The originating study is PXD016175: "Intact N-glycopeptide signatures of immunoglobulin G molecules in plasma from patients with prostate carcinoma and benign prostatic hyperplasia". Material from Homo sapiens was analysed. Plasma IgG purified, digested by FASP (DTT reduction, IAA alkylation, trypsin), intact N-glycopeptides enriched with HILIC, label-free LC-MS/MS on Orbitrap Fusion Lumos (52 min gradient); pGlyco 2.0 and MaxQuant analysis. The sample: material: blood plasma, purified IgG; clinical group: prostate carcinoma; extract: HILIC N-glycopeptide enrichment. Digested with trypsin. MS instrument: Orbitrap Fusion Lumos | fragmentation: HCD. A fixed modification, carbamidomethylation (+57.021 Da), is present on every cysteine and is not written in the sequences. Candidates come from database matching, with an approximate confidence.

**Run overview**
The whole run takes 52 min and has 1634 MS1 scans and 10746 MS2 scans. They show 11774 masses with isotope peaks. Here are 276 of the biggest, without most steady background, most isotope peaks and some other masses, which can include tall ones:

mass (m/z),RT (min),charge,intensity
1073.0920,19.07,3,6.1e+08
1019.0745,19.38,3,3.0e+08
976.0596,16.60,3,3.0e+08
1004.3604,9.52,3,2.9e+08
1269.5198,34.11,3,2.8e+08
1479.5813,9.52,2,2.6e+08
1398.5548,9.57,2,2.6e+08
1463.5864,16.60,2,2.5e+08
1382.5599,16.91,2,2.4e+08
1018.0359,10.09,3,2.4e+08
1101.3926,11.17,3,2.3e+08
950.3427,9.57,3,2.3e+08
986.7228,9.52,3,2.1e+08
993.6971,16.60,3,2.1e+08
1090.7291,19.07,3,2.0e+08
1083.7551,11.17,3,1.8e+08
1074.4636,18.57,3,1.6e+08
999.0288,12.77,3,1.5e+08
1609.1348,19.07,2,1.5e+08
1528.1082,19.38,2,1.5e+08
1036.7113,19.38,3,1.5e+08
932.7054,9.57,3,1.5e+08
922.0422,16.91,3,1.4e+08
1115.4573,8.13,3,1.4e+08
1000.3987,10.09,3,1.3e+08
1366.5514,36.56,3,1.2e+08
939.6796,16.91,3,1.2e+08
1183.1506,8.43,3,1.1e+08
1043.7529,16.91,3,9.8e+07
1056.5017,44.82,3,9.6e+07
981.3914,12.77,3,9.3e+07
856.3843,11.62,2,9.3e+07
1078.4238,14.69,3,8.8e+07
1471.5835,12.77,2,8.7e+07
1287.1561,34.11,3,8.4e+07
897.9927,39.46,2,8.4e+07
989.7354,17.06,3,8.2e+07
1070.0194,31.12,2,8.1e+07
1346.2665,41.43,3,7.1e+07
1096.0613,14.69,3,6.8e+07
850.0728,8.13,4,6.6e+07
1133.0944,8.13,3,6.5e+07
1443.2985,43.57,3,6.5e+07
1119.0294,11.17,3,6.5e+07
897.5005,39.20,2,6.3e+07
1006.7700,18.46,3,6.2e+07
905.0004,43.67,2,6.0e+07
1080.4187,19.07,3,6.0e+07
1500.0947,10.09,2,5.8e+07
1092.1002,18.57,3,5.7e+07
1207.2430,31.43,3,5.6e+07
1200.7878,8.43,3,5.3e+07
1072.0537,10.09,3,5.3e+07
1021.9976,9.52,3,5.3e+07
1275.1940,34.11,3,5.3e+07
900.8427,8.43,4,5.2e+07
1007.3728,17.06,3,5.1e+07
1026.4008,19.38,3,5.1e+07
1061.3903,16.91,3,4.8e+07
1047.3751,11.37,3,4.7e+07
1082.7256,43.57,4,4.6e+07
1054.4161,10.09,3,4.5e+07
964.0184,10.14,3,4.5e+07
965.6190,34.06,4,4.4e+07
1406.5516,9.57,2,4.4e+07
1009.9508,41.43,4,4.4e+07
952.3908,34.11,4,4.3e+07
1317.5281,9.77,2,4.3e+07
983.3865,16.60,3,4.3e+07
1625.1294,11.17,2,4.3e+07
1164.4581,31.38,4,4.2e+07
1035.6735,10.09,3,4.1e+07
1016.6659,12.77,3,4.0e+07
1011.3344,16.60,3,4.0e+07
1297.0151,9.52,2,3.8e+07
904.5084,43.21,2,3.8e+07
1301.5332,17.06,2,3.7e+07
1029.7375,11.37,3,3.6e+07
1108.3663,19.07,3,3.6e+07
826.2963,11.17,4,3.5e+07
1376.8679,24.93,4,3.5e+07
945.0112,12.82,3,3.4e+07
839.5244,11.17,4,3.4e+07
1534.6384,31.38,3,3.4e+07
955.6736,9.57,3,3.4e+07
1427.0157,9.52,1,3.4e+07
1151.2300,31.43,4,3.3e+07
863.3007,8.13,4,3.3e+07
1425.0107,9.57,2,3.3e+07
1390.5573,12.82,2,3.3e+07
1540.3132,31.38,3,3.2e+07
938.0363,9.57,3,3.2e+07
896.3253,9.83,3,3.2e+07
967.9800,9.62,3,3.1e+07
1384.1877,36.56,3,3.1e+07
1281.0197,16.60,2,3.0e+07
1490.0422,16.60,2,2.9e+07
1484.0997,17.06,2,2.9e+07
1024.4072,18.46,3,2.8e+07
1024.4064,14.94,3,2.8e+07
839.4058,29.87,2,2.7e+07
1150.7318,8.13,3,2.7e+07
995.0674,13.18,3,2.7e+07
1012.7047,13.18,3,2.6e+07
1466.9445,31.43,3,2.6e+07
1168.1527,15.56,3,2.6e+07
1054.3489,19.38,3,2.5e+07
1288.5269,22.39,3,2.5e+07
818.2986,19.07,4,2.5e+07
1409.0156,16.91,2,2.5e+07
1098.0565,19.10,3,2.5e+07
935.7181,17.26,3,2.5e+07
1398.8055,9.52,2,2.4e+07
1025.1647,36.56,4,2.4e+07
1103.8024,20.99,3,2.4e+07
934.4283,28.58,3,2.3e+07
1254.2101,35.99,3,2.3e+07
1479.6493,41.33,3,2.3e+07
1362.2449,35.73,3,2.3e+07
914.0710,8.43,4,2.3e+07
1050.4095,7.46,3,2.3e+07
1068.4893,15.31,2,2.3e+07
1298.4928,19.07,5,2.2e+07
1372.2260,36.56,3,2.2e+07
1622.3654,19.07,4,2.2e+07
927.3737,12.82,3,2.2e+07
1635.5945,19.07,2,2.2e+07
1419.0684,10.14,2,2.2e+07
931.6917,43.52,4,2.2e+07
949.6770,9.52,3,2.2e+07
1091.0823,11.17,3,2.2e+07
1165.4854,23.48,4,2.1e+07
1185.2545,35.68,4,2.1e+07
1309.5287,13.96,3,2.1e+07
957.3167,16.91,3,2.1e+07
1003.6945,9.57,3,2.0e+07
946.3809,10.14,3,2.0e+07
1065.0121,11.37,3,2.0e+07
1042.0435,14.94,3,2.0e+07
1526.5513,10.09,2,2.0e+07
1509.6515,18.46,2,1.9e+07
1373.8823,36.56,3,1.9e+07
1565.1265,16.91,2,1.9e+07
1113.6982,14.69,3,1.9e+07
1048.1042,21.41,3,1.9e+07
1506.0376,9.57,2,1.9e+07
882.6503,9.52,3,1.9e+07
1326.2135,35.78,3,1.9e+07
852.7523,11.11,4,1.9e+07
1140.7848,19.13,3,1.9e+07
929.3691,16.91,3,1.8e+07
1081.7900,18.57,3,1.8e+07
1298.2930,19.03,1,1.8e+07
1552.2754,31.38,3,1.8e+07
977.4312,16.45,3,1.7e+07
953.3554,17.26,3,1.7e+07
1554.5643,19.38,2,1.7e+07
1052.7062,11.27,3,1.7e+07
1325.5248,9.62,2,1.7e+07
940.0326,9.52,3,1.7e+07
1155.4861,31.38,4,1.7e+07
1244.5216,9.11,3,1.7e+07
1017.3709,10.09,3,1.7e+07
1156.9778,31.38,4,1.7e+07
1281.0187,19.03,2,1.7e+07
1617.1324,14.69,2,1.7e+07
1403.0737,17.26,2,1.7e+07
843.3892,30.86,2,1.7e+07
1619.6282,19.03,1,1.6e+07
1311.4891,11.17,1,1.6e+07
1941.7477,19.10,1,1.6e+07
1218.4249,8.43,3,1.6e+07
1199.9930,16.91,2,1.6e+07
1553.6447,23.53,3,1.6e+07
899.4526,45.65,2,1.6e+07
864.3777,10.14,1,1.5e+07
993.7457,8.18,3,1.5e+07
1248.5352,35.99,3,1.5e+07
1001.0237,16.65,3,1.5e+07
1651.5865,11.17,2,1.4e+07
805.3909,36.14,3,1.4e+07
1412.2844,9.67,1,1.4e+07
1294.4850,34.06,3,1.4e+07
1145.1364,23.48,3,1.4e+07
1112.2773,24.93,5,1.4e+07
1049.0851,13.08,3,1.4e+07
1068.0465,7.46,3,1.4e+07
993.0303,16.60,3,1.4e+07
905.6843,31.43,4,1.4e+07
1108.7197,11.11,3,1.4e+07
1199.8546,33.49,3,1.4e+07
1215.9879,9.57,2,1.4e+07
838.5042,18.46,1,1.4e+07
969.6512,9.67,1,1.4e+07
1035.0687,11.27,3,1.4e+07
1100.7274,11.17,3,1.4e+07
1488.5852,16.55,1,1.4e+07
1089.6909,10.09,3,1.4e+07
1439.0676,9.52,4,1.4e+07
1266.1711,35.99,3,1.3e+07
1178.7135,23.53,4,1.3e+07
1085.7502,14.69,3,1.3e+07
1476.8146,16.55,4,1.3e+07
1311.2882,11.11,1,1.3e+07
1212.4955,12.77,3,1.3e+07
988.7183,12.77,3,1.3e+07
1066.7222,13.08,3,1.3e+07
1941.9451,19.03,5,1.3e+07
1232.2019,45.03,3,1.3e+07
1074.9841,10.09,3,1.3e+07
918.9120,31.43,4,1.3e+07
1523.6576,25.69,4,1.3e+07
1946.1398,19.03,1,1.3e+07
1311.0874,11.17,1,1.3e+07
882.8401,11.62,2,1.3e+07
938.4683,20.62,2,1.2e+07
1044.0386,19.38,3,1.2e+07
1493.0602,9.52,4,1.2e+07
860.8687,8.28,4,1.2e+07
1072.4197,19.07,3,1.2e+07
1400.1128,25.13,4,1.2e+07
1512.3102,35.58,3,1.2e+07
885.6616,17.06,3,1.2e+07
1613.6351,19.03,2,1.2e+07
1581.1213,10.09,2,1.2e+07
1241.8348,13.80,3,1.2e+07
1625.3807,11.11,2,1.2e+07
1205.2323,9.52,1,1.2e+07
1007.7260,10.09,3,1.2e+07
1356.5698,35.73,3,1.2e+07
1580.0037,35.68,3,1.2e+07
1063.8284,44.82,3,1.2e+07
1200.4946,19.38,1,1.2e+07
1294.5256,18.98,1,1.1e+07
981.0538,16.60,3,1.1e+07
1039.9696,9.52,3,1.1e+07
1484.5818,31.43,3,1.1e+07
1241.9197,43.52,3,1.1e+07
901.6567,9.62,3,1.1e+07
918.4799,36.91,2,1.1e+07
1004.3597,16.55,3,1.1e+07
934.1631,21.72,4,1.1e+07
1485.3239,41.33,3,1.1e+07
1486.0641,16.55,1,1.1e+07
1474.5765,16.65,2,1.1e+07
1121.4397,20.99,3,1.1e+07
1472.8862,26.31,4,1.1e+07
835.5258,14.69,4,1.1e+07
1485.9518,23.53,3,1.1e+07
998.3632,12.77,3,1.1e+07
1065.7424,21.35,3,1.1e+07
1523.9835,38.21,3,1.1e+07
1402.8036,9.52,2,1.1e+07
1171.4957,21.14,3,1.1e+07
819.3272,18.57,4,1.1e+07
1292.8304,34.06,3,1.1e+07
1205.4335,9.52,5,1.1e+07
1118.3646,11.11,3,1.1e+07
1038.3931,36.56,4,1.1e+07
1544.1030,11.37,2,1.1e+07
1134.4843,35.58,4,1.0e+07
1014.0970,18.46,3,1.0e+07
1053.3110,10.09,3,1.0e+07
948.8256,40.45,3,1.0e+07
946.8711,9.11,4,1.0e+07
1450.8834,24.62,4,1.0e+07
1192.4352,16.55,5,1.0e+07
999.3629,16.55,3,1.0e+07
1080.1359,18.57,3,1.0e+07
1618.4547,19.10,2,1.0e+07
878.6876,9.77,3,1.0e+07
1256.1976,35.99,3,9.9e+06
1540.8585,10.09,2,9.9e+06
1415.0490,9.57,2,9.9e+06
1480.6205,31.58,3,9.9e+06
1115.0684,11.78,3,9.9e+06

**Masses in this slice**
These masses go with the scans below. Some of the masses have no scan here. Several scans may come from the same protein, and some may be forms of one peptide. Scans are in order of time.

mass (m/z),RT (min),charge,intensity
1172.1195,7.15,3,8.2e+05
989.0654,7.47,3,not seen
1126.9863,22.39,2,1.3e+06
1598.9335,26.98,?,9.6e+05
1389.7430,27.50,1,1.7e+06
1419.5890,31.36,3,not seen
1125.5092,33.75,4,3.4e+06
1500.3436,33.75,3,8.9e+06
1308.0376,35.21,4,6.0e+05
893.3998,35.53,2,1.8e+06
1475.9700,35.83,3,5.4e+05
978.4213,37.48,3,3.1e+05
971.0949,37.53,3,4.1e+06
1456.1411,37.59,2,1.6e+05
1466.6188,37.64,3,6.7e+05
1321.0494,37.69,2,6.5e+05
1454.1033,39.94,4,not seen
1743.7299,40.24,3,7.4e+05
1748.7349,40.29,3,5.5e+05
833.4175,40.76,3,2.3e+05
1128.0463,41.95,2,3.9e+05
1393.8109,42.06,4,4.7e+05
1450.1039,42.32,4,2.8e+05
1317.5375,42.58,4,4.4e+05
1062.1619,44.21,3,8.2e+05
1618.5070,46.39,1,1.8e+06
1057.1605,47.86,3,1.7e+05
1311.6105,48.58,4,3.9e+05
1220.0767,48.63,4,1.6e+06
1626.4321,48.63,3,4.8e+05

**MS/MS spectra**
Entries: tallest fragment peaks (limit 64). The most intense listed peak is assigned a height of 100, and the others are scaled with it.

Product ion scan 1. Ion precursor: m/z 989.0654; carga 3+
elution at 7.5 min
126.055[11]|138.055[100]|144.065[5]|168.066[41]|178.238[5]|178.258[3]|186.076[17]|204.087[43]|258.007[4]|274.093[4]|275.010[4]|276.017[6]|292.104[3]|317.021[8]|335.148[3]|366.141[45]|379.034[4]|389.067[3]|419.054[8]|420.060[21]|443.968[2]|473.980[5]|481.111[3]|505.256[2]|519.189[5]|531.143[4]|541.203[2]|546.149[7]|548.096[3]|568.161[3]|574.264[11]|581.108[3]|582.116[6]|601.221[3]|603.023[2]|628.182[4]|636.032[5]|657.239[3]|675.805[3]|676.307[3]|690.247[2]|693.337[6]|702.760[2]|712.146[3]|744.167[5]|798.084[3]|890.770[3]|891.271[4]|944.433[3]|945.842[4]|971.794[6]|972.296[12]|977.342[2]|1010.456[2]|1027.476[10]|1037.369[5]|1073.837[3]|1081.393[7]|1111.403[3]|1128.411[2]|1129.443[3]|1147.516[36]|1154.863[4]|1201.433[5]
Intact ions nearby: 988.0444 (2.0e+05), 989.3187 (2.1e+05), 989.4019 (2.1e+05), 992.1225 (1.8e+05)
Top candidate: HNSTGCLR plus an N-glycan near 2020 Da; its composition is open, taking the precursor as the M+1 isotope peak, high
Protein: Clusterin (CLU, P10909)
What each peak is: 138.055: HexNAc fragment; 366.141: HexHexNAc; 204.087: HexNAc; 168.066: HexNAc-2H2O; 1147.516: Y1; 186.076: HexNAc-H2O; 574.264: Y1++; 693.337: y6; 144.065: HexNAc fragment; 657.239: b6; 676.307: y6-NH3; 944.433: Y0; 675.805: Y2++; 505.256: y4

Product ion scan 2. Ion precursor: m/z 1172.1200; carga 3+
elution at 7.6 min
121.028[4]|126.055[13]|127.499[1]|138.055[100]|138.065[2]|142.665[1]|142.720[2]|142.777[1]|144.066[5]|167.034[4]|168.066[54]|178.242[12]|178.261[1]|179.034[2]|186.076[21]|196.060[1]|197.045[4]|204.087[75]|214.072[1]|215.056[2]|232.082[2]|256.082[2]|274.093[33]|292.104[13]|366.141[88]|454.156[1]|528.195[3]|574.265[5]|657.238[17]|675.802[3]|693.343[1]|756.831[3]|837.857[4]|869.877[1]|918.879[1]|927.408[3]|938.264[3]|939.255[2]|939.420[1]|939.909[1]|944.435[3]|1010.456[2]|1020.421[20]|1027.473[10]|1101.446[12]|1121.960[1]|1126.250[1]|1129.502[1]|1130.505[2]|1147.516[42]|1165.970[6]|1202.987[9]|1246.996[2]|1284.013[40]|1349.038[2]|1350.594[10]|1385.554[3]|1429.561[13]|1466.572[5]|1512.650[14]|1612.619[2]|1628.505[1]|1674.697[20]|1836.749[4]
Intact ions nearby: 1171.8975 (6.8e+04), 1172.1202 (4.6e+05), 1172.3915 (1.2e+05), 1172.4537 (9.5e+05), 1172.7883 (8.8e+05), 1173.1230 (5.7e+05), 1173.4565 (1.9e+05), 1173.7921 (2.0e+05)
Top candidate: no reliable match

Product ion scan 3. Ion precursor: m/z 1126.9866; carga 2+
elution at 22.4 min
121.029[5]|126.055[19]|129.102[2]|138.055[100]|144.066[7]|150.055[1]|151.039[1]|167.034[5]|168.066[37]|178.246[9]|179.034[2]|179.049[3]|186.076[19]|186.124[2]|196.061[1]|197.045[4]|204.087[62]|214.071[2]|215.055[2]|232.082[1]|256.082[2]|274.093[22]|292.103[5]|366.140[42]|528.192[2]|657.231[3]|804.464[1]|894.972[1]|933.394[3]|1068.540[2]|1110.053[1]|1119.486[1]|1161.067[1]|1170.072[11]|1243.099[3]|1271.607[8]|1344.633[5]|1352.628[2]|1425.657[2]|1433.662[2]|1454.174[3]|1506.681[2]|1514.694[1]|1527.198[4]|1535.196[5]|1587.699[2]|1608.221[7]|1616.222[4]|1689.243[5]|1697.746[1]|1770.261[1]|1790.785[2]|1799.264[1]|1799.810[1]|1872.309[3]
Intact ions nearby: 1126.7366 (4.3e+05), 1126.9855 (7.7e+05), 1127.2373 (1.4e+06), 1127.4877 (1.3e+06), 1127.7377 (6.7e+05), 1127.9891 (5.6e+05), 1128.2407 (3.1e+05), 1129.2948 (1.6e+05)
Top candidate: no peptide assigned

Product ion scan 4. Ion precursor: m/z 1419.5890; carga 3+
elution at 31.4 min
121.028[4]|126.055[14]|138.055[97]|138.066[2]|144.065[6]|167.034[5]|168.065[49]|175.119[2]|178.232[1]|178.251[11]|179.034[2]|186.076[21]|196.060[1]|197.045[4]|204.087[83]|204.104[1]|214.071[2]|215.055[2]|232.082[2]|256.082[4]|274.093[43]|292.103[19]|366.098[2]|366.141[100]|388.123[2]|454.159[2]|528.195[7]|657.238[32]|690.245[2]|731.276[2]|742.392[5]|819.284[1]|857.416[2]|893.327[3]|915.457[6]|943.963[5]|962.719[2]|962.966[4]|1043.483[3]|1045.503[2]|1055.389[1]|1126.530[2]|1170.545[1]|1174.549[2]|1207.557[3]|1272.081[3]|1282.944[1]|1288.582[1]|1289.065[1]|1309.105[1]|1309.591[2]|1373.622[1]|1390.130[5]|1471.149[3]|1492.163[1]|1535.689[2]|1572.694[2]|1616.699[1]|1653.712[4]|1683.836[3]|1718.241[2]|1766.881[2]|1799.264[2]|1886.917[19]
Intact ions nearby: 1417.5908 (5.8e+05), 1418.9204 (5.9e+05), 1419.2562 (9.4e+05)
Top candidate: LANLTQGEDQYYLR with an N-glycan of about 2571 Da, composition not settled, taking the precursor as the M+2 isotope peak, high
Protein: Clusterin (CLU, P10909)
What each peak is: 366.141: HexHexNAc; 138.055: HexNAc fragment; 204.087: HexNAc; 168.065: HexNAc-2H2O; 274.093: NeuAc-H2O; 657.238: HexHexNAcNeuAc; 186.076: HexNAc-H2O; 292.103: NeuAc; 1886.917: Y1; 528.195: Hex2HexNAc; 144.065: HexNAc fragment; 742.392: y5; 943.963: Y1++; 1043.483: y8; 1207.557: Y4++; 1683.836: Y0; 1126.530: Y3++; 1045.503: Y2++; 175.119: y1; 857.416: y6; 1288.582: Y5++

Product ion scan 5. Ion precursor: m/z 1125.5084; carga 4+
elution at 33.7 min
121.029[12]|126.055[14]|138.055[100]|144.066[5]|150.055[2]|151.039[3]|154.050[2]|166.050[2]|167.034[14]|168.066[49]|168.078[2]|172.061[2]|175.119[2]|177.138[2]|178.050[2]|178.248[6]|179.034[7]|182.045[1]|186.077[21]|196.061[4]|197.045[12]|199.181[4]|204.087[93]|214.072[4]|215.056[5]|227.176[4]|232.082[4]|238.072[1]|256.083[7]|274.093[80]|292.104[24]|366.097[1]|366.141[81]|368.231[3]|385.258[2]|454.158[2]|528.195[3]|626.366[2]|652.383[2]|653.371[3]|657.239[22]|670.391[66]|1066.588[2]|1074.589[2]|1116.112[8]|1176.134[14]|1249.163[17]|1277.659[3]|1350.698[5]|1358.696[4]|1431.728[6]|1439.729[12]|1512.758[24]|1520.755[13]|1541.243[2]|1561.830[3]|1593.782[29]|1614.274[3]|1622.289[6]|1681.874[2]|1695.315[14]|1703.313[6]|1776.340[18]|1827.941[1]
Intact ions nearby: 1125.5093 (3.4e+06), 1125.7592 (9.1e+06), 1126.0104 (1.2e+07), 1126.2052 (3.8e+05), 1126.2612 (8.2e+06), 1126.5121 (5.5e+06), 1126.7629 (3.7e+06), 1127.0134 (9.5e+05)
Top candidate: IIVPLNNREN[Glycan:HexNAc4Hex5Fuc1NeuAc2]ISDPTSPLR, high
Protein: Immunoglobulin J chain (JCHAIN, P01591)
What each peak is: 138.055: HexNAc fragment; 204.087: HexNAc; 366.141: HexHexNAc; 274.093: NeuAc-H2O; 670.391: y6; 168.066: HexNAc-2H2O; 292.104: NeuAc; 657.239: HexHexNAcNeuAc; 186.077: HexNAc-H2O; 1249.163: Y1+Fuc++; 1176.134: Y1++; 1520.755: Y5++; 1439.729: Y4++; 144.066: HexNAc fragment; 1350.698: Y2+Fuc++; 227.176: b2; 1358.696: Y3++; 199.181: a2; 1277.659: Y2++; 528.195: Hex2HexNAc; 368.231: y3-NH3; 653.371: y6-NH3; 175.119: y1; 652.383: y6-H2O; 1074.589: Y0++; 385.258: y3

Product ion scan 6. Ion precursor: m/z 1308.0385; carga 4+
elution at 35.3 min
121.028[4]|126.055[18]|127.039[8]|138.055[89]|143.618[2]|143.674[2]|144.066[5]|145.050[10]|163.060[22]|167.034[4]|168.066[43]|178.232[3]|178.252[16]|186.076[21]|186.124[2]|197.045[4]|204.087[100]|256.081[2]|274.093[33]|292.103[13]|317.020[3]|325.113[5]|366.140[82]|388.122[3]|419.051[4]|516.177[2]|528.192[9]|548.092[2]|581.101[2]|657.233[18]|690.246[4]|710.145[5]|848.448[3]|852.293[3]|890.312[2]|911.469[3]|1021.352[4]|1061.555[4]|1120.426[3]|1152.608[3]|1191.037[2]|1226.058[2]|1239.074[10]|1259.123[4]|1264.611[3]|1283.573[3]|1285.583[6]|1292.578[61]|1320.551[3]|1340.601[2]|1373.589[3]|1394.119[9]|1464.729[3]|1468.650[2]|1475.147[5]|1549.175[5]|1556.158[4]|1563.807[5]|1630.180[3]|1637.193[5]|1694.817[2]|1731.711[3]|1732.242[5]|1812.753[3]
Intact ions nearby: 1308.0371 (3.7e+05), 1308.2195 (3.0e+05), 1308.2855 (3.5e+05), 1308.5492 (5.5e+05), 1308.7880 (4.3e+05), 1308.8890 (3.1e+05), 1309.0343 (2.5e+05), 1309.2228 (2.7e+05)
Top candidate: unidentified

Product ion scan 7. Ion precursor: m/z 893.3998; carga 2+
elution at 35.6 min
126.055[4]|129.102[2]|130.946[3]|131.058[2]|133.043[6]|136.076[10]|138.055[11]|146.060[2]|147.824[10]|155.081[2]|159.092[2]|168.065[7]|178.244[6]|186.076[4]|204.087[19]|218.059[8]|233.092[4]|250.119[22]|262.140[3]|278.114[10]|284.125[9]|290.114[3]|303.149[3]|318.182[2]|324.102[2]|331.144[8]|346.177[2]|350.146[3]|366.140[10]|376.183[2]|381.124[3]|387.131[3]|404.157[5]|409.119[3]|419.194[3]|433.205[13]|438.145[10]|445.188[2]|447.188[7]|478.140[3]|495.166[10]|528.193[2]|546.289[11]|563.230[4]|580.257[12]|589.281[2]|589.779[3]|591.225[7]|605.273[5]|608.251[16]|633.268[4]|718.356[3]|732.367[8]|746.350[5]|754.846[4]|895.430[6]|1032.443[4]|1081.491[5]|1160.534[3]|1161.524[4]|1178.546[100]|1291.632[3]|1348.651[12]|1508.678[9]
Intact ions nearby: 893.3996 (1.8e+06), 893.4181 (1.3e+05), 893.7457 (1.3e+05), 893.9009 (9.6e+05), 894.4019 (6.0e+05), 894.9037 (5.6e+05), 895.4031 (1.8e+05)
Top candidate: NYCGLPGEYWLGNDK, very high
Protein: Fibrinogen beta chain (FGB, P02675)
What each peak is: 1178.546: y10; 250.119: a2; 608.251: b5; 433.205: y4; 1348.651: y12; 580.257: a5; 546.289: y5; 136.076: Y immonium; 438.145: b3; 278.114: b2; 495.166: b4; 284.125: PGE internal; 1508.678: y13; 732.367: y6; 218.059: CG internal; 331.144: CGL internal; 447.188: PGEY internal; 591.225: b5-NH3; 895.430: y7; 133.043: C(cam) immonium; 1081.491: y9; 746.350: PGEYWL internal; 1161.524: y10-NH3; 754.846: y13++; 633.268: PGEYW internal; 262.140: y2; 589.779: y10++; 1160.534: y10-H2O; 478.140: b4-NH3; 381.124: YCG internal; 1291.632: y11; 159.092: W immonium; 376.183: y3; 155.081: PG internal; 324.102: YC internal; 129.102: y1-H2O

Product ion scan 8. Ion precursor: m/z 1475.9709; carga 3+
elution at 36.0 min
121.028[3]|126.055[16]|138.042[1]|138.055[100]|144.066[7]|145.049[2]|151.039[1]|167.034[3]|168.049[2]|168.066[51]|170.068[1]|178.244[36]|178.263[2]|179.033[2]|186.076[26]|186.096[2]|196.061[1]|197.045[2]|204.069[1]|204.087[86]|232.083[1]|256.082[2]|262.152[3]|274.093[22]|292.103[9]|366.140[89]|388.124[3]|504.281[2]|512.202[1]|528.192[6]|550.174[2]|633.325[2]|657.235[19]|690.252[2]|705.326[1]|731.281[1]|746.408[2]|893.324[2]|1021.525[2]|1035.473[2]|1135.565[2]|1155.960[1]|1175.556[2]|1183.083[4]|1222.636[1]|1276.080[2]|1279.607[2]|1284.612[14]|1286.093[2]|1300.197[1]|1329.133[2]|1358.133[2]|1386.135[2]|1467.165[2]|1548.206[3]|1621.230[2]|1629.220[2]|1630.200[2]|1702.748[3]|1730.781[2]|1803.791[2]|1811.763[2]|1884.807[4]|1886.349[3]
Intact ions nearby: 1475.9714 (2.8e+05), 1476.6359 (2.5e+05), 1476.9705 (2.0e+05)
Top candidate: AALAAFNAQNN[Glycan:HexNAc4Hex5Fuc1NeuAc1]GSNFQLEEISR with an M+1 precursor, high
Protein: Alpha-2-HS-glycoprotein (AHSG, P02765)
What each peak is: 138.055: HexNAc fragment; 366.140: HexHexNAc; 204.087: HexNAc; 168.066: HexNAc-2H2O; 186.076: HexNAc-H2O; 274.093: NeuAc-H2O; 657.235: HexHexNAcNeuAc; 1284.612: Y1++; 292.103: NeuAc; 144.066: HexNAc fragment; 528.192: Hex2HexNAc; 1183.083: Y0++; 1548.206: Y4++; 262.152: y2; 1803.791: y16-NH3; 1135.565: y9; 1629.220: Y5++; 504.281: y4; 1386.135: Y2++; 1279.607: y11; 1467.165: Y3++; 633.325: y5; 1021.525: y8; 746.408: y6; 512.202: HexHexNAcFuc

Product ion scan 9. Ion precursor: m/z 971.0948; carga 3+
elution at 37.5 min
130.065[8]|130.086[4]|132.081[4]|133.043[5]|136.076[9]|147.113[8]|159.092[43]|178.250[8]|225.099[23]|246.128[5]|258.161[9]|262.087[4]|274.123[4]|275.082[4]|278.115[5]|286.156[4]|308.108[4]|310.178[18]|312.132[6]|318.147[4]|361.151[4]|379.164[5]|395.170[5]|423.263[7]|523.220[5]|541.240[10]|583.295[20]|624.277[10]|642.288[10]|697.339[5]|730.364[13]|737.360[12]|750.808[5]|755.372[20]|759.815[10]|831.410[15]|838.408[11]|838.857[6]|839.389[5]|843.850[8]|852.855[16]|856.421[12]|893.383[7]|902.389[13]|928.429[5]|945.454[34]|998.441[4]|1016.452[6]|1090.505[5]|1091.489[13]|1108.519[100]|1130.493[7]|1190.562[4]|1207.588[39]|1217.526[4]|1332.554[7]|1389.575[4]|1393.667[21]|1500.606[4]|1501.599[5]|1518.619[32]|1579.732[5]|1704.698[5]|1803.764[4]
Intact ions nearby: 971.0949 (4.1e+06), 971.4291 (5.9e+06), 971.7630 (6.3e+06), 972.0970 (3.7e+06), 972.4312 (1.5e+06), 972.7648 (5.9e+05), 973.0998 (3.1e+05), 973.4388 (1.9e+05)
Top candidate: SHSTQTLTCNSDGEWVYNTFCIYK, very high
Protein: C4b-binding protein alpha chain (C4BPA, P04003)
What each peak is: 1108.519: y8; 159.092: W immonium; 1207.588: y9; 945.454: y7; 1518.619: b14; 225.099: b2; 1393.667: y10; 755.372: b7; 583.295: y4; 310.178: y2; 852.855: b15++; 831.410: y6; 1091.489: y8-NH3; 730.364: y5; 902.389: b16++; 737.360: b7-H2O; 856.421: b8; 838.408: b8-H2O; 624.277: b6-H2O; 642.288: b6; 541.240: b5; 759.815: b14++; 258.161: WV-CO internal; 136.076: Y immonium; 843.850: b15-H2O++; 147.113: y1; 1130.493: b10; 893.383: b16-H2O++; 1332.554: b12; 423.263: y3; 312.132: b3; 1016.452: b9; 750.808: b14-H2O++; 697.339: y10++; 1579.732: y12; 133.043: C(cam) immonium; 839.389: b8-NH3; 246.128: CI-CO internal; 278.115: YN internal; 379.164: YNT internal; 928.429: y7-NH3; 1501.599: b14-NH3; 1704.698: b15; 395.170: b4-H2O; 1090.505: y8-H2O; 308.108: FC internal; 130.086: y1-NH3; 1217.526: b11; 361.151: YNT-H2O internal; 275.082: CN internal; 262.087: TC internal; 1803.764: b16; 286.156: WV internal; 274.123: CI internal; 1500.606: b14-H2O; 998.441: b9-H2O; 1190.562: y9-NH3; 1389.575: b13

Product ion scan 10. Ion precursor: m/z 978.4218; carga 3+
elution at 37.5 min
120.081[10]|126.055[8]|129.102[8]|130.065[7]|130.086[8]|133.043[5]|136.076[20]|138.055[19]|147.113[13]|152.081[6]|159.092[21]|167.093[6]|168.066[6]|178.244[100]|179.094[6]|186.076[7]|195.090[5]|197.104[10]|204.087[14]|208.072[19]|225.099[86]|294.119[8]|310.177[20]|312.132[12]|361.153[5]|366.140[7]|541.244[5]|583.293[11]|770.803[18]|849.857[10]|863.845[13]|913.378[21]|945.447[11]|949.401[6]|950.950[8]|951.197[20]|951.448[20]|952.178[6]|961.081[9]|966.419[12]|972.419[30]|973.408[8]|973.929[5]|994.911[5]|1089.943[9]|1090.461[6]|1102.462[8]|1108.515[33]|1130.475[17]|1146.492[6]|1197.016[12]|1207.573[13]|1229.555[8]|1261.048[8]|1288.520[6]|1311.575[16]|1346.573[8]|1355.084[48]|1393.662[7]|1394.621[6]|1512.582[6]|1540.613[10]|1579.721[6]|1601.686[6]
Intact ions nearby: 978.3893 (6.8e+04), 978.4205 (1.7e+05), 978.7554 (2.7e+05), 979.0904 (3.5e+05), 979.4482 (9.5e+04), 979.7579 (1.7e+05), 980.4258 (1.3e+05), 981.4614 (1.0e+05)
Relative to scan 9, this peptide measures about 21.98 Da heavier. The peaks in common include that scan's y1, y2, y4, y7, y8, y9, y10 and y12. Moved by the same mass, divided by the ion's charge: scan 9's b14 to 1540.613, b14++ to 770.803, b15++ to 863.845, b16++ to 913.378.
Top candidate: SHSTQTLTCNSDGEWVYNTFCIYK, carrying a sodium ion in place of a proton (+21.982 Da) at an undetermined site, high
Protein: C4b-binding protein alpha chain (C4BPA, P04003)
What each peak is: 225.099: b2; 1355.084: y22++; 1108.515: y8; 972.419: precursor-H2O+++; 159.092: W immonium; 913.378: b16++; 136.076: Y immonium; 310.177: y2; 770.803: b14++; 1311.575: y21++; 1207.573: y9; 147.113: y1; 863.845: b15++; 1197.016: y19++; 312.132: b3; 945.447: y7; 583.293: y4; 1540.613: b14; 120.081: F immonium; 197.104: a2; 849.857: y13-H2O++; 1089.943: y17++; 1102.462: b19++; 1261.048: y20++; 129.102: y1-H2O; 1346.573: y22-NH3++; 294.119: b3-H2O; 130.086: y1-NH3; 1393.662: y10; 1146.492: y18++; 1579.721: y12; 994.911: b17++; 133.043: C(cam) immonium; 541.244: b5

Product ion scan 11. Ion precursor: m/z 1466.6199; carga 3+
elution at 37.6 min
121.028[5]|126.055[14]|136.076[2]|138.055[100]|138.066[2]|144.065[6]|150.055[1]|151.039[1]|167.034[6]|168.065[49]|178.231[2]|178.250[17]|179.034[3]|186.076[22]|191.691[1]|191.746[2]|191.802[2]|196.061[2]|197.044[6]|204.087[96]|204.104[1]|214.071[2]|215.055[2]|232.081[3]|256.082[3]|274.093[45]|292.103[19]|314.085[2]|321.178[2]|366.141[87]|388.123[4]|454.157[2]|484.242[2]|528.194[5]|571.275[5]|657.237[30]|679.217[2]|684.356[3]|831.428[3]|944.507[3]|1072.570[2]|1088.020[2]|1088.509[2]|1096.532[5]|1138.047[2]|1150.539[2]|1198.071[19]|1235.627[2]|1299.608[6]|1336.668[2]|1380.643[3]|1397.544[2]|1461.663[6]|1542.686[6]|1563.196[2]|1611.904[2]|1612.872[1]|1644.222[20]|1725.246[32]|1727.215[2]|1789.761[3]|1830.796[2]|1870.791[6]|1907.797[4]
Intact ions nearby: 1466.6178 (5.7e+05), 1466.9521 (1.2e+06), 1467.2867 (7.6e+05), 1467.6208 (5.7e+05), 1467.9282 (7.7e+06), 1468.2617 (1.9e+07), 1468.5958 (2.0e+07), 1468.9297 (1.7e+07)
Top candidate: FSYSKN[Glycan:HexNAc4Hex5NeuAc2]ETYQLFLSYSSK with an M+1 precursor, high
Protein: Complement component C9 (C9, P02748)
What each peak is: 138.055: HexNAc fragment; 204.087: HexNAc; 366.141: HexHexNAc; 168.065: HexNAc-2H2O; 274.093: NeuAc-H2O; 657.237: HexHexNAcNeuAc; 186.076: HexNAc-H2O; 1198.071: Y1++; 292.103: NeuAc; 1461.663: Y4++; 1542.686: Y5++; 1299.608: Y2++; 144.065: HexNAc fragment; 1096.532: Y0++; 528.194: Hex2HexNAc; 571.275: y5; 1380.643: Y3++; 831.428: y7; 944.507: y8; 684.356: y6; 484.242: y4; 321.178: y3; 136.076: Y immonium; 1072.570: y9; 1336.668: y11; 1235.627: y10

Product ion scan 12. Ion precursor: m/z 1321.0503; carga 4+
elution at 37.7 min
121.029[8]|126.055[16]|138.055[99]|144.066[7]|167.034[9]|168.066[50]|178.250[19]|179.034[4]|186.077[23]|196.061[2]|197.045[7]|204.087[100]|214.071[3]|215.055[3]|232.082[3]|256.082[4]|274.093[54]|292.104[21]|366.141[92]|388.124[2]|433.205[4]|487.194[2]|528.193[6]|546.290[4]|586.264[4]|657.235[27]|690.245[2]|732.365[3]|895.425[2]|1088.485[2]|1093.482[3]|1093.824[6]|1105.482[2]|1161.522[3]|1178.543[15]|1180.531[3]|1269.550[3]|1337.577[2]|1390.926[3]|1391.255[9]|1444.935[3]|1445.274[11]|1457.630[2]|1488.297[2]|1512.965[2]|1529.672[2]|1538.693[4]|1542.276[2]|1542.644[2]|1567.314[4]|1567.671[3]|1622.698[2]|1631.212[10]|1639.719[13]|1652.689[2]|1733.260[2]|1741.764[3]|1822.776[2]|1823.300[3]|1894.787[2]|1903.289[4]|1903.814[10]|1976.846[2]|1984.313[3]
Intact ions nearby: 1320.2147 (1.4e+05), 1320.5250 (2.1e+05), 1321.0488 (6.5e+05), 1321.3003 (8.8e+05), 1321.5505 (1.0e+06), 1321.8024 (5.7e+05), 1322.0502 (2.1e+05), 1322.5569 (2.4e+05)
Top candidate: no peptide assigned

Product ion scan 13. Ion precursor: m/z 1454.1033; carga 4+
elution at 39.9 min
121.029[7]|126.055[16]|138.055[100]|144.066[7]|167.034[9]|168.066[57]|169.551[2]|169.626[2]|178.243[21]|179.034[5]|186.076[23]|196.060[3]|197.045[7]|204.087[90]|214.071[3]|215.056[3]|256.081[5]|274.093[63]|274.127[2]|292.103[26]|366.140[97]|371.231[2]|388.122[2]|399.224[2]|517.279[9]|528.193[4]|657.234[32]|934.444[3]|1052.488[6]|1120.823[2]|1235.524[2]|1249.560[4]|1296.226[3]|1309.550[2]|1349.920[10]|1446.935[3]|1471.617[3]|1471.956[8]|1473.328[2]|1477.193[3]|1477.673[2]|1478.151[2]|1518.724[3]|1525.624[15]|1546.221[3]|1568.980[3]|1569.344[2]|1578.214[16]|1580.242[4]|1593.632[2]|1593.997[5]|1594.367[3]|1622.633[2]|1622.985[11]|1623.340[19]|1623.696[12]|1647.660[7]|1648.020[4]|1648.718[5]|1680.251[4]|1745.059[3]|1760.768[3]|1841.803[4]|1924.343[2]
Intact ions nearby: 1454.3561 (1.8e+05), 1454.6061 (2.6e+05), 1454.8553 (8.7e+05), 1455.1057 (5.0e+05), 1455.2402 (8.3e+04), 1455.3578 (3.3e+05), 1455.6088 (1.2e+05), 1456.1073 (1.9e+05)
Top candidate: not identified

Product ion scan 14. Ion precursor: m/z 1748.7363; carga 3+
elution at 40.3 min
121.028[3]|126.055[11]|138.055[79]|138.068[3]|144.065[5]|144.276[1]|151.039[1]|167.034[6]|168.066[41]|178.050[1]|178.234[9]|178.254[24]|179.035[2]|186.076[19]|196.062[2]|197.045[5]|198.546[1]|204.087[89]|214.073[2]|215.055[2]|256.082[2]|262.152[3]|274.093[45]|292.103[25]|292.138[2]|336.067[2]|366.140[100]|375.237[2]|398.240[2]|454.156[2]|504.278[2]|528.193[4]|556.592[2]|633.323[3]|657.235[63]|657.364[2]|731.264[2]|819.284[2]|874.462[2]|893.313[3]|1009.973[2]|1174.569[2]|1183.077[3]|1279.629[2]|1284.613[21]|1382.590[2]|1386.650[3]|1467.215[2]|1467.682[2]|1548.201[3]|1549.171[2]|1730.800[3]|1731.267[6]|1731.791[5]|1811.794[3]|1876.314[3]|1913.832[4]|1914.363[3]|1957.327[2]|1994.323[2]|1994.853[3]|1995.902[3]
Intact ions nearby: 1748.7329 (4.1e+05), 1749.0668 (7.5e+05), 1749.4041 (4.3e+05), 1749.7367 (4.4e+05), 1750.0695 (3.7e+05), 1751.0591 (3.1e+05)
Top candidate: AALAAFNAQNNGSNFQLEEISR, glycosylated (about 2879 Da of glycan, composition uncertain), high
Protein: Alpha-2-HS-glycoprotein (AHSG, P02765)
What each peak is: 366.140: HexHexNAc; 204.087: HexNAc; 138.055: HexNAc fragment; 657.235: HexHexNAcNeuAc; 274.093: NeuAc-H2O; 168.066: HexNAc-2H2O; 292.103: NeuAc; 1284.613: Y1++; 186.076: HexNAc-H2O; 144.065: HexNAc fragment; 528.193: Hex2HexNAc; 1183.077: Y0++; 1548.201: Y4++; 262.152: y2; 633.323: y5; 504.278: y4; 874.462: y7; 375.237: y3; 1279.629: y11; 398.240: b5

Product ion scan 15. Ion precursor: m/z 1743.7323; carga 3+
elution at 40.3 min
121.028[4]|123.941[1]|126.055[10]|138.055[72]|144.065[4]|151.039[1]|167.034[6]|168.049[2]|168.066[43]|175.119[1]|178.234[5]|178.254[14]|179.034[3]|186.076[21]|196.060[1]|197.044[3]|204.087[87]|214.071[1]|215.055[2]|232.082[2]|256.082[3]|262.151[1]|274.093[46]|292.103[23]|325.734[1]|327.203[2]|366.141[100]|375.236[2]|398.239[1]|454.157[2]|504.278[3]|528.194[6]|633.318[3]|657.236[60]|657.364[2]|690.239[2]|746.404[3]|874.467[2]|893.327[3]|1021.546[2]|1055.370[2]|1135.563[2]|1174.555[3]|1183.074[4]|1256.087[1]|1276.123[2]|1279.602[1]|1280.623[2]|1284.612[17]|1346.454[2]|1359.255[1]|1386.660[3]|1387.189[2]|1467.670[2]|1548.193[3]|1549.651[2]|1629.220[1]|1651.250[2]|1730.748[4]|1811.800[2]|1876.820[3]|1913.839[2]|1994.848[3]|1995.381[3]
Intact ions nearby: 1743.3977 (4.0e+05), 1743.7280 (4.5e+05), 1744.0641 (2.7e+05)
Top candidate: AALAAFNAQNNGSNFQLEEISR with an N-glycan of about 2864 Da, composition not settled, high
Protein: Alpha-2-HS-glycoprotein (AHSG, P02765)
What each peak is: 366.141: HexHexNAc; 204.087: HexNAc; 138.055: HexNAc fragment; 168.066: HexNAc-2H2O; 186.076: HexNAc-H2O; 1284.612: Y1++; 528.194: Hex2HexNAc; 144.065: HexNAc fragment; 1183.074: Y0++; 746.404: y6; 504.278: y4; 1548.193: Y4++; 633.318: y5; 375.236: y3; 874.467: y7; 327.203: b4; 1135.563: y9; 262.151: y2; 175.119: y1; 1629.220: Y5++; 398.239: b5

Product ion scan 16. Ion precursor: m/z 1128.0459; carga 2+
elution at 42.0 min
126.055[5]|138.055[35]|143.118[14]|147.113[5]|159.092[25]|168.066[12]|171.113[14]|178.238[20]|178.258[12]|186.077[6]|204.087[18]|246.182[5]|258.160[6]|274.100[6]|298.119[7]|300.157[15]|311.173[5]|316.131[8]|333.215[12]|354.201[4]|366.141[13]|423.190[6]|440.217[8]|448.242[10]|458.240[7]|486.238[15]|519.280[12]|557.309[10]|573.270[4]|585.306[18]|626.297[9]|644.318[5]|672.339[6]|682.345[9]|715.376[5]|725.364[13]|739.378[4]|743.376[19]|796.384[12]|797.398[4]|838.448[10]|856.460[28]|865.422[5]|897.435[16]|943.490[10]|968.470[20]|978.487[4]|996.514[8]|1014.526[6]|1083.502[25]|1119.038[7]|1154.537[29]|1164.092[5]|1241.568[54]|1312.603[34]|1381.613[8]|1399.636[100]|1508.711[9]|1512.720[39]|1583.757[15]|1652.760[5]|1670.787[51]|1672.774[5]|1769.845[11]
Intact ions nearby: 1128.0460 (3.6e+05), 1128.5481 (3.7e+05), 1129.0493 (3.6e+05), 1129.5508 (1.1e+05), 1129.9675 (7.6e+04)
Top candidate: LEWVSGISWNSGSIGYADSVK, high
Protein: Immunoglobulin heavy variable 3-9 (IGHV3-9, P01782)
What each peak is: 159.092: W immonium; 519.280: y5; 333.215: y3; 448.242: y4; 682.345: y6; 996.514: y10; 672.339: b6; 147.113: y1; 246.182: y2; 978.487: y10-H2O

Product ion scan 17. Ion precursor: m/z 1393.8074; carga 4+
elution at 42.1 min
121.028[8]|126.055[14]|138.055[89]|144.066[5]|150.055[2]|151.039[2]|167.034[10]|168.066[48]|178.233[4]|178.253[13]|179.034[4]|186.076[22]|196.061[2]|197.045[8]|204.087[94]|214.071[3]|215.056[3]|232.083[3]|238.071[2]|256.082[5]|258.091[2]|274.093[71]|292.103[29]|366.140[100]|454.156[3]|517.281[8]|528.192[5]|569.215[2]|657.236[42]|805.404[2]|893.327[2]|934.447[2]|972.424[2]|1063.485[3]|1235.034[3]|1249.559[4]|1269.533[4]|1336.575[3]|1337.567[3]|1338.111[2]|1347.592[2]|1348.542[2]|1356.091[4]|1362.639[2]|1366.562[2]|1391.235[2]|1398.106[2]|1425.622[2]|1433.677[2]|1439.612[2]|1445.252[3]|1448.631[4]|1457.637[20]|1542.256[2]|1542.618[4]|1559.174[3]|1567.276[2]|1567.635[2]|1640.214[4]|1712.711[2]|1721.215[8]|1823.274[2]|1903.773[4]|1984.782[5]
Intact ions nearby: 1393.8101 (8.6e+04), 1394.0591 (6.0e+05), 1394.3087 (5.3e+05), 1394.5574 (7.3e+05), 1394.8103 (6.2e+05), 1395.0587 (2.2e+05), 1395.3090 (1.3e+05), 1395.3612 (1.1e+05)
Top candidate: ELPGVCN[Glycan:HexNAc5Hex6NeuAc3]ETM[Oxidation]MALWEECKPCLK, high
Protein: Clusterin (CLU, P10909)
What each peak is: 366.140: HexHexNAc; 204.087: HexNAc; 138.055: HexNAc fragment; 274.093: NeuAc-H2O; 168.066: HexNAc-2H2O; 657.236: HexHexNAcNeuAc; 292.103: NeuAc; 186.076: HexNAc-H2O; 1457.637: Y1++; 1721.215: Y4++; 517.281: y4; 528.192: Hex2HexNAc; 144.066: HexNAc fragment; 1356.091: Y0++; 1640.214: Y3++; 1249.559: y9; 1559.174: Y2++; 1063.485: y8; 1235.034: y20++; 934.447: y7; 805.404: y6; 1433.677: y11; 1362.639: y10; 258.091: PC internal

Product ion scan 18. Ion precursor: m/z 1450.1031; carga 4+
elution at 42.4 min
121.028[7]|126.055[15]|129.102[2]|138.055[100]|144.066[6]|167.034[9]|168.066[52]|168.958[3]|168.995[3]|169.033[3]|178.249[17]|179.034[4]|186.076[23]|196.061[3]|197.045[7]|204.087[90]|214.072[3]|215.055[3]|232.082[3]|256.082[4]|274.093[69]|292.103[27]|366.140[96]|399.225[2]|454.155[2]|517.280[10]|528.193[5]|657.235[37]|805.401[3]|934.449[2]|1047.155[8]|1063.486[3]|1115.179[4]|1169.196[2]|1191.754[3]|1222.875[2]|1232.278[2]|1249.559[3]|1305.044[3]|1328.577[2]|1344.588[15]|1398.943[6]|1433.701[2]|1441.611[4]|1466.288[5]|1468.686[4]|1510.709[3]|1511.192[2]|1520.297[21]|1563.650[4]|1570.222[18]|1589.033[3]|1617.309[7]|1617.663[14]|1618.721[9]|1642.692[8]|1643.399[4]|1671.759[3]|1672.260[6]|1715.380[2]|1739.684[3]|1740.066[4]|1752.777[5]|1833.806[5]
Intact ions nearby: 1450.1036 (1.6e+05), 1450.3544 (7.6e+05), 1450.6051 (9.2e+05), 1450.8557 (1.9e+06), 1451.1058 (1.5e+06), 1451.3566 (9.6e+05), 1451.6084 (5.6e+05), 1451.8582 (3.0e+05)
Top candidate: LKELPGVCN[Glycan:HexNAc5Hex6NeuAc3]ETMMALWEECKPCLK, high
Protein: Clusterin (CLU, P10909)
What each peak is: 138.055: HexNAc fragment; 366.140: HexHexNAc; 204.087: HexNAc; 274.093: NeuAc-H2O; 168.066: HexNAc-2H2O; 657.235: HexHexNAcNeuAc; 292.103: NeuAc; 186.076: HexNAc-H2O; 1570.222: Y1++; 517.280: y4; 1047.155: Y1+++; 144.066: HexNAc fragment; 1672.260: Y2++ 13C; 1752.777: Y3++; 528.193: Hex2HexNAc; 1833.806: Y4++; 1468.686: Y0++; 1249.559: y9; 1671.759: Y2++; 1063.486: y8; 805.401: y6; 1433.701: y11; 934.449: y7; 129.102: y1-H2O; 1222.875: Y4+++

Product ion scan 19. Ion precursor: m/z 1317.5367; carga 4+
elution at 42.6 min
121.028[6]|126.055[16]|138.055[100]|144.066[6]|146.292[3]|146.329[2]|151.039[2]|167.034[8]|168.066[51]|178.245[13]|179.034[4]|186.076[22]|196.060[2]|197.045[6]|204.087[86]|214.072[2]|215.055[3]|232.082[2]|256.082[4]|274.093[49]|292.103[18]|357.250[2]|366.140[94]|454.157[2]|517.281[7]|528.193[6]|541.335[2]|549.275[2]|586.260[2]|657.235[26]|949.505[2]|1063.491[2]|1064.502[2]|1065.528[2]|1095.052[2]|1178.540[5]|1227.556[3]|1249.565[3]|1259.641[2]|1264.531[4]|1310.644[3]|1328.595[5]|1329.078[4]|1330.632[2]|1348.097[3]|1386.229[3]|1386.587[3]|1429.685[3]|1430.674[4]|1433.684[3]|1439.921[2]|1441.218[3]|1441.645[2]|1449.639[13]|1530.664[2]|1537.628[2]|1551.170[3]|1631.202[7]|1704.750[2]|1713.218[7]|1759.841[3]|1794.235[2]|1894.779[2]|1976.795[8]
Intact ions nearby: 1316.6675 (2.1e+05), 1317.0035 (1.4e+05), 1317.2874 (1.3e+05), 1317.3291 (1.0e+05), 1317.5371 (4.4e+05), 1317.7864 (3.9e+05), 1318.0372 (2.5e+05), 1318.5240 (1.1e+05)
Top candidate: ELPGVCN[Glycan:HexNAc5Hex6NeuAc2]ETMMALWEECKPCLK with an M+2 precursor, high
Protein: Clusterin (CLU, P10909)
What each peak is: 138.055: HexNAc fragment; 366.140: HexHexNAc; 204.087: HexNAc; 168.066: HexNAc-2H2O; 274.093: NeuAc-H2O; 657.235: HexHexNAcNeuAc; 186.076: HexNAc-H2O; 292.103: NeuAc; 1449.639: Y1++; 1713.218: Y4++; 517.281: y4; 144.066: HexNAc fragment; 528.193: Hex2HexNAc; 1178.540: y19++; 1249.565: y9; 1551.170: Y2++; 1433.684: y11; 1348.097: Y0++; 1064.502: y8 13C; 1794.235: Y5++; 1063.491: y8

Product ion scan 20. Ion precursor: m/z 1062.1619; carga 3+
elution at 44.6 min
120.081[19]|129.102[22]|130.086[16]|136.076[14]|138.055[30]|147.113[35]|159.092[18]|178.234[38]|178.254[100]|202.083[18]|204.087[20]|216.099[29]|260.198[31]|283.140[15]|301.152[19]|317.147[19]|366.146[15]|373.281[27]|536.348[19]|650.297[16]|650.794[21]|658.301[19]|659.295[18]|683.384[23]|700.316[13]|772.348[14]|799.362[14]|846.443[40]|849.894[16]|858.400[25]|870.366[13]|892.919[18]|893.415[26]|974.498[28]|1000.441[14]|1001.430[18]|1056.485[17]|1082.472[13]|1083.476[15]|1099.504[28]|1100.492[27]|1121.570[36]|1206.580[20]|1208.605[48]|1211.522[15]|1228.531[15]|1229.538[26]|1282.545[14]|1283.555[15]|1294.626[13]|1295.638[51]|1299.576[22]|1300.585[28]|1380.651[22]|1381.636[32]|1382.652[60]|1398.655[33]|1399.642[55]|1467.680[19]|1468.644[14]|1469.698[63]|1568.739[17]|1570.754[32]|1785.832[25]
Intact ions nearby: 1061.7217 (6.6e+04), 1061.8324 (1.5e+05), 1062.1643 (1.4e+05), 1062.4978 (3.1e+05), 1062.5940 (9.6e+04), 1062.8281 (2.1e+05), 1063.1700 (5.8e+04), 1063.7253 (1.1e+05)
Top candidate: NSVDELNNN[Deamidated]VEAVSQTSSSSFQYM[Oxidation]YLLK, very low; NSVDELNNNVEAVSQTSSSSFQYM[Oxidation]YLLK with an M+1 precursor, very low; NSVDELNN[Deamidated]NVEAVSQTSSSSFQYM[Oxidation]YLLK, very low; NSVDELN[Deamidated]NNVEAVSQTSSSSFQYM[Oxidation]YLLK, very low
Protein: Fibrinogen beta chain (FGB, P02675)
What each peak is for the leading candidate: 1469.698: y12; 1382.652: y11; 1399.642: b13; 1295.638: y10; 1208.605: y9; 846.443: y6; 1121.570: y8; 147.113: y1; 1381.636: b13-H2O; 1570.754: y13; 260.198: y2; 216.099: SQ internal; 1300.585: b12; 974.498: y7; 1100.492: b10; 373.281: y3; 1229.538: b11; 893.415: y15++; 1785.832: y15; 683.384: y5; 129.102: y1-H2O; 658.301: b6; 301.152: b3; 317.147: SQT internal; 536.348: y4; 120.081: F immonium; 1001.430: b9; 202.083: b2; 1056.485: precursor-NH3+++; 849.894: y14++; 130.086: y1-NH3; 283.140: b3-H2O; 1083.476: b10-NH3; 1283.555: b12-NH3; 1211.522: b11-H2O; 772.348: b7; 136.076: Y immonium; 1282.545: b12-H2O; 1468.644: b14-H2O; 1082.472: b10-H2O

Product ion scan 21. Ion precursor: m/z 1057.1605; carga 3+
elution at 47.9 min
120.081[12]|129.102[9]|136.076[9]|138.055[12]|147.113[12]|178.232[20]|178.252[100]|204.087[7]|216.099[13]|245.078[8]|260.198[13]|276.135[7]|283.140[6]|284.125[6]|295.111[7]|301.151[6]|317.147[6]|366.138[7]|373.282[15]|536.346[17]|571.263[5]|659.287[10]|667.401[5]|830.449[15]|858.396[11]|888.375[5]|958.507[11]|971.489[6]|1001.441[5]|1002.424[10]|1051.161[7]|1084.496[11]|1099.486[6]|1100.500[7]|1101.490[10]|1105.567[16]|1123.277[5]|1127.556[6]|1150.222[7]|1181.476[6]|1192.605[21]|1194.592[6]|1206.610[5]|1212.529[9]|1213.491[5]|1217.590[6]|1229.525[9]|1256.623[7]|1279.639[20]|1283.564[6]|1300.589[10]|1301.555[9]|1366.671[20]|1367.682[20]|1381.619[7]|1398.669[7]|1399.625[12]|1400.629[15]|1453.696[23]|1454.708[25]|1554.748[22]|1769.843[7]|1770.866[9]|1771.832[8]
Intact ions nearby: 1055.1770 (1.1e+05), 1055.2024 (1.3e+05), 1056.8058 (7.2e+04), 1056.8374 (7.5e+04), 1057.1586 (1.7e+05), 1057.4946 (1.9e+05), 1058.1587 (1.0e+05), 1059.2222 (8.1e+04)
Top candidate: NSVDELNN[Deamidated]NVEAVSQTSSSSFQYMYLLK with an M+1 precursor, low; NSVDELN[Deamidated]NNVEAVSQTSSSSFQYMYLLK with an M+1 precursor, low
Protein: Fibrinogen beta chain (FGB, P02675), if the peptide is right
What each peak is for the leading candidate: 1454.708: y12 13C; 1453.696: y12; 1554.748: y13; 1192.605: y9; 1279.639: y10; 1367.682: y11 13C; 1366.671: y11; 536.346: y4; 1105.567: y8; 830.449: y6; 373.282: y3; 1400.629: b13 13C; 260.198: y2; 216.099: SQ internal; 147.113: y1; 1399.625: b13; 120.081: F immonium; 958.507: y7; 129.102: y1-H2O; 1229.525: b11; 136.076: Y immonium; 245.078: DE internal; 1051.161: precursor-NH3+++; 276.135: FQ internal; 1100.500: b10; 1769.843: y15; 1381.619: b13-H2O; 295.111: YM internal; 283.140: b3-H2O; 301.151: b3; 284.125: b3-NH3; 317.147: SQT internal

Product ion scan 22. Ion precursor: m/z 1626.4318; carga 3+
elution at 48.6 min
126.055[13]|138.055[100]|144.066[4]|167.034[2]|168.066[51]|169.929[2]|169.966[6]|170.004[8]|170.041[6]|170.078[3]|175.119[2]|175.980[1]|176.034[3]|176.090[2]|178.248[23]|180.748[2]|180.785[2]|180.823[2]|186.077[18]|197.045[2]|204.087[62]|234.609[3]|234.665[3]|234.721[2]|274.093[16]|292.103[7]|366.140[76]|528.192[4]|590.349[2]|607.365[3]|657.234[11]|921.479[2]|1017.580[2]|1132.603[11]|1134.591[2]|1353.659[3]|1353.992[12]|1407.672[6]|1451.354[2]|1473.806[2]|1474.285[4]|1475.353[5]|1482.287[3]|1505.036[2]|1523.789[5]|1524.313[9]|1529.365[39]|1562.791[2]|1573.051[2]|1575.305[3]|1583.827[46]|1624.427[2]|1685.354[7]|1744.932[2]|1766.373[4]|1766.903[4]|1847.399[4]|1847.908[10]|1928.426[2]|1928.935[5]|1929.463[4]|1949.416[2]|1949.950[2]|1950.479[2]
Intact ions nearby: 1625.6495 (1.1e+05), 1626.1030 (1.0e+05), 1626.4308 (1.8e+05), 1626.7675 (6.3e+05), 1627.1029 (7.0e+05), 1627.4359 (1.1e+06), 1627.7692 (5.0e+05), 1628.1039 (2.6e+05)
Top candidate: LSLHRPALEDLLLGSEAN[Glycan:HexNAc4Hex5NeuAc1]LTCTLTGLR, high
Protein: Immunoglobulin alpha-2 heavy chain (P0DOX2) (or a close relative)
What each peak is: 138.055: HexNAc fragment; 366.140: HexHexNAc; 204.087: HexNAc; 168.066: HexNAc-2H2O; 1583.827: Y1++; 186.077: HexNAc-H2O; 274.093: NeuAc-H2O; 1132.603: b10; 657.234: HexHexNAcNeuAc; 292.103: NeuAc; 528.192: Hex2HexNAc; 144.066: HexNAc fragment; 607.365: b5; 1482.287: Y0++; 921.479: y8; 175.119: y1; 1017.580: b9

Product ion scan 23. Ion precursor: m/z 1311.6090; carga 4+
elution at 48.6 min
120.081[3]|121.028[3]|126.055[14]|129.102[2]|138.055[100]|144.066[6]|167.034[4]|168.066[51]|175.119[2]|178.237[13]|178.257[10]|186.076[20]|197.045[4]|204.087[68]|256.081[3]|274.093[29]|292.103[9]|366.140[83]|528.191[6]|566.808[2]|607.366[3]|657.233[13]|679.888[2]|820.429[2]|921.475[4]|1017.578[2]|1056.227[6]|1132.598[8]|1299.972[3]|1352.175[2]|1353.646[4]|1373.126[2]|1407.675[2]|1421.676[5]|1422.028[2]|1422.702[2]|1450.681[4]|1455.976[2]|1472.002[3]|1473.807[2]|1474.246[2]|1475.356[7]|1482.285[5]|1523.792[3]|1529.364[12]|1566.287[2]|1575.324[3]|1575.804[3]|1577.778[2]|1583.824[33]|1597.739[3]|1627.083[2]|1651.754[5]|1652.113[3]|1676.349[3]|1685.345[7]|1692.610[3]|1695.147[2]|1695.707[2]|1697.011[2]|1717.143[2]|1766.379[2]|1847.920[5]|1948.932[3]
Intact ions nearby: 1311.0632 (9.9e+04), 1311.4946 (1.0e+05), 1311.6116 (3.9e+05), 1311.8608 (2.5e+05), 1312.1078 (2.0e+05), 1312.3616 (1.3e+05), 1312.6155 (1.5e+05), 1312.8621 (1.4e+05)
Top candidate: LSLHRPALEDLLLGSEAN[Glycan:HexNAc5Hex6NeuAc1]LTCTLTGLR with an M+1 precursor, high
Protein: Immunoglobulin alpha-2 heavy chain (P0DOX2) (or a close relative)
What each peak is: 138.055: HexNAc fragment; 366.140: HexHexNAc; 204.087: HexNAc; 168.066: HexNAc-2H2O; 1583.824: Y1++; 274.093: NeuAc-H2O; 186.076: HexNAc-H2O; 657.233: HexHexNAcNeuAc; 292.103: NeuAc; 1132.598: b10; 144.066: HexNAc fragment; 528.191: Hex2HexNAc; 1056.227: Y1+++; 1482.285: Y0++; 921.475: y8; 607.366: b5; 820.429: y7; 679.888: b12++; 175.119: y1; 1766.379: Y3++; 566.808: b10++; 1017.578: b9

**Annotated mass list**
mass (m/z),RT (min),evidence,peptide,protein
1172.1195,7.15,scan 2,unknown,-
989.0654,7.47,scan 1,"HNSTGCLR with an N-glycan of about 2020 Da, composition not settled, taking the precursor as the M+1 isotope peak",CLU
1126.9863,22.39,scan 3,unknown,-
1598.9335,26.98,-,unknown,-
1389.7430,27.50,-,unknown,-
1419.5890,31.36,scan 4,"LANLTQGEDQYYLR, glycosylated (about 2571 Da of glycan, composition uncertain), taking the precursor as the M+2 isotope peak",CLU
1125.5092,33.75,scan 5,IIVPLNNREN[Glycan:HexNAc4Hex5Fuc1NeuAc2]ISDPTSPLR,JCHAIN
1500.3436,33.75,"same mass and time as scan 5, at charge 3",IIVPLNNREN[Glycan:HexNAc4Hex5Fuc1NeuAc2]ISDPTSPLR,JCHAIN
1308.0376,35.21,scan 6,unknown,-
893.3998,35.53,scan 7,NYCGLPGEYWLGNDK,FGB
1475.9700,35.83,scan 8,AALAAFNAQNN[Glycan:HexNAc4Hex5Fuc1NeuAc1]GSNFQLEEISR with an M+1 precursor,AHSG
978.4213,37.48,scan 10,"SHSTQTLTCNSDGEWVYNTFCIYK plus a sodium ion in place of a proton (+21.982 Da), site not determined",C4BPA
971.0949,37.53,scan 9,SHSTQTLTCNSDGEWVYNTFCIYK,C4BPA
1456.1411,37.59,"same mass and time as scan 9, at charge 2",SHSTQTLTCNSDGEWVYNTFCIYK,C4BPA
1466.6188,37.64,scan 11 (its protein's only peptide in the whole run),FSYSKN[Glycan:HexNAc4Hex5NeuAc2]ETYQLFLSYSSK with an M+1 precursor,C9 (rests on one peptide)
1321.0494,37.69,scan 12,unknown,-
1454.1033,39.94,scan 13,unknown,-
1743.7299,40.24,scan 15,"AALAAFNAQNNGSNFQLEEISR, glycosylated (about 2864 Da of glycan, composition uncertain)",AHSG
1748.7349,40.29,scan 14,"AALAAFNAQNNGSNFQLEEISR, glycosylated (about 2879 Da of glycan, composition uncertain)",AHSG
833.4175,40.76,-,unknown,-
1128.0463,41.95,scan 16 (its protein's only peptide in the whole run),LEWVSGISWNSGSIGYADSVK,IGHV3-9 (rests on one peptide)
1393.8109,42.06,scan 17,ELPGVCN[Glycan:HexNAc5Hex6NeuAc3]ETM[Oxidation]MALWEECKPCLK,CLU
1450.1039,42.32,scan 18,LKELPGVCN[Glycan:HexNAc5Hex6NeuAc3]ETMMALWEECKPCLK,CLU
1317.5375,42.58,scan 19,ELPGVCN[Glycan:HexNAc5Hex6NeuAc2]ETMMALWEECKPCLK with an M+2 precursor,CLU
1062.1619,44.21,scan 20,NSVDELNNN[Deamidated]VEAVSQTSSSSFQYM[Oxidation]YLLK (modification uncertain),FGB
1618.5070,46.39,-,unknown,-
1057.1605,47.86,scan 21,NSVDELNN[Deamidated]NVEAVSQTSSSSFQYMYLLK with an M+1 precursor (only a guess),"FGB, if the peptide is right"
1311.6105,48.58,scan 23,LSLHRPALEDLLLGSEAN[Glycan:HexNAc5Hex6NeuAc1]LTCTLTGLR with an M+1 precursor,Immunoglobulin alpha-2 heavy chain (P0DOX2) (or a close relative)
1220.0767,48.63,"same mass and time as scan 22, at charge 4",LSLHRPALEDLLLGSEAN[Glycan:HexNAc4Hex5NeuAc1]LTCTLTGLR,Immunoglobulin alpha-2 heavy chain (P0DOX2) (or a close relative)
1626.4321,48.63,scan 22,LSLHRPALEDLLLGSEAN[Glycan:HexNAc4Hex5NeuAc1]LTCTLTGLR,Immunoglobulin alpha-2 heavy chain (P0DOX2) (or a close relative)

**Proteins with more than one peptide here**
- Scans 1, 4, 17, 18 and 19: 4 peptides of Clusterin (CLU, P10909). These scans cover residues 95-118, 290-297 and 372-385 of its 449 residues.
- Scans 7 and 20: 2 peptides of Fibrinogen beta chain (FGB, P02675). These scans cover residues 125-152 and 314-328 of its 491 residues. Scan 21 may belong here too.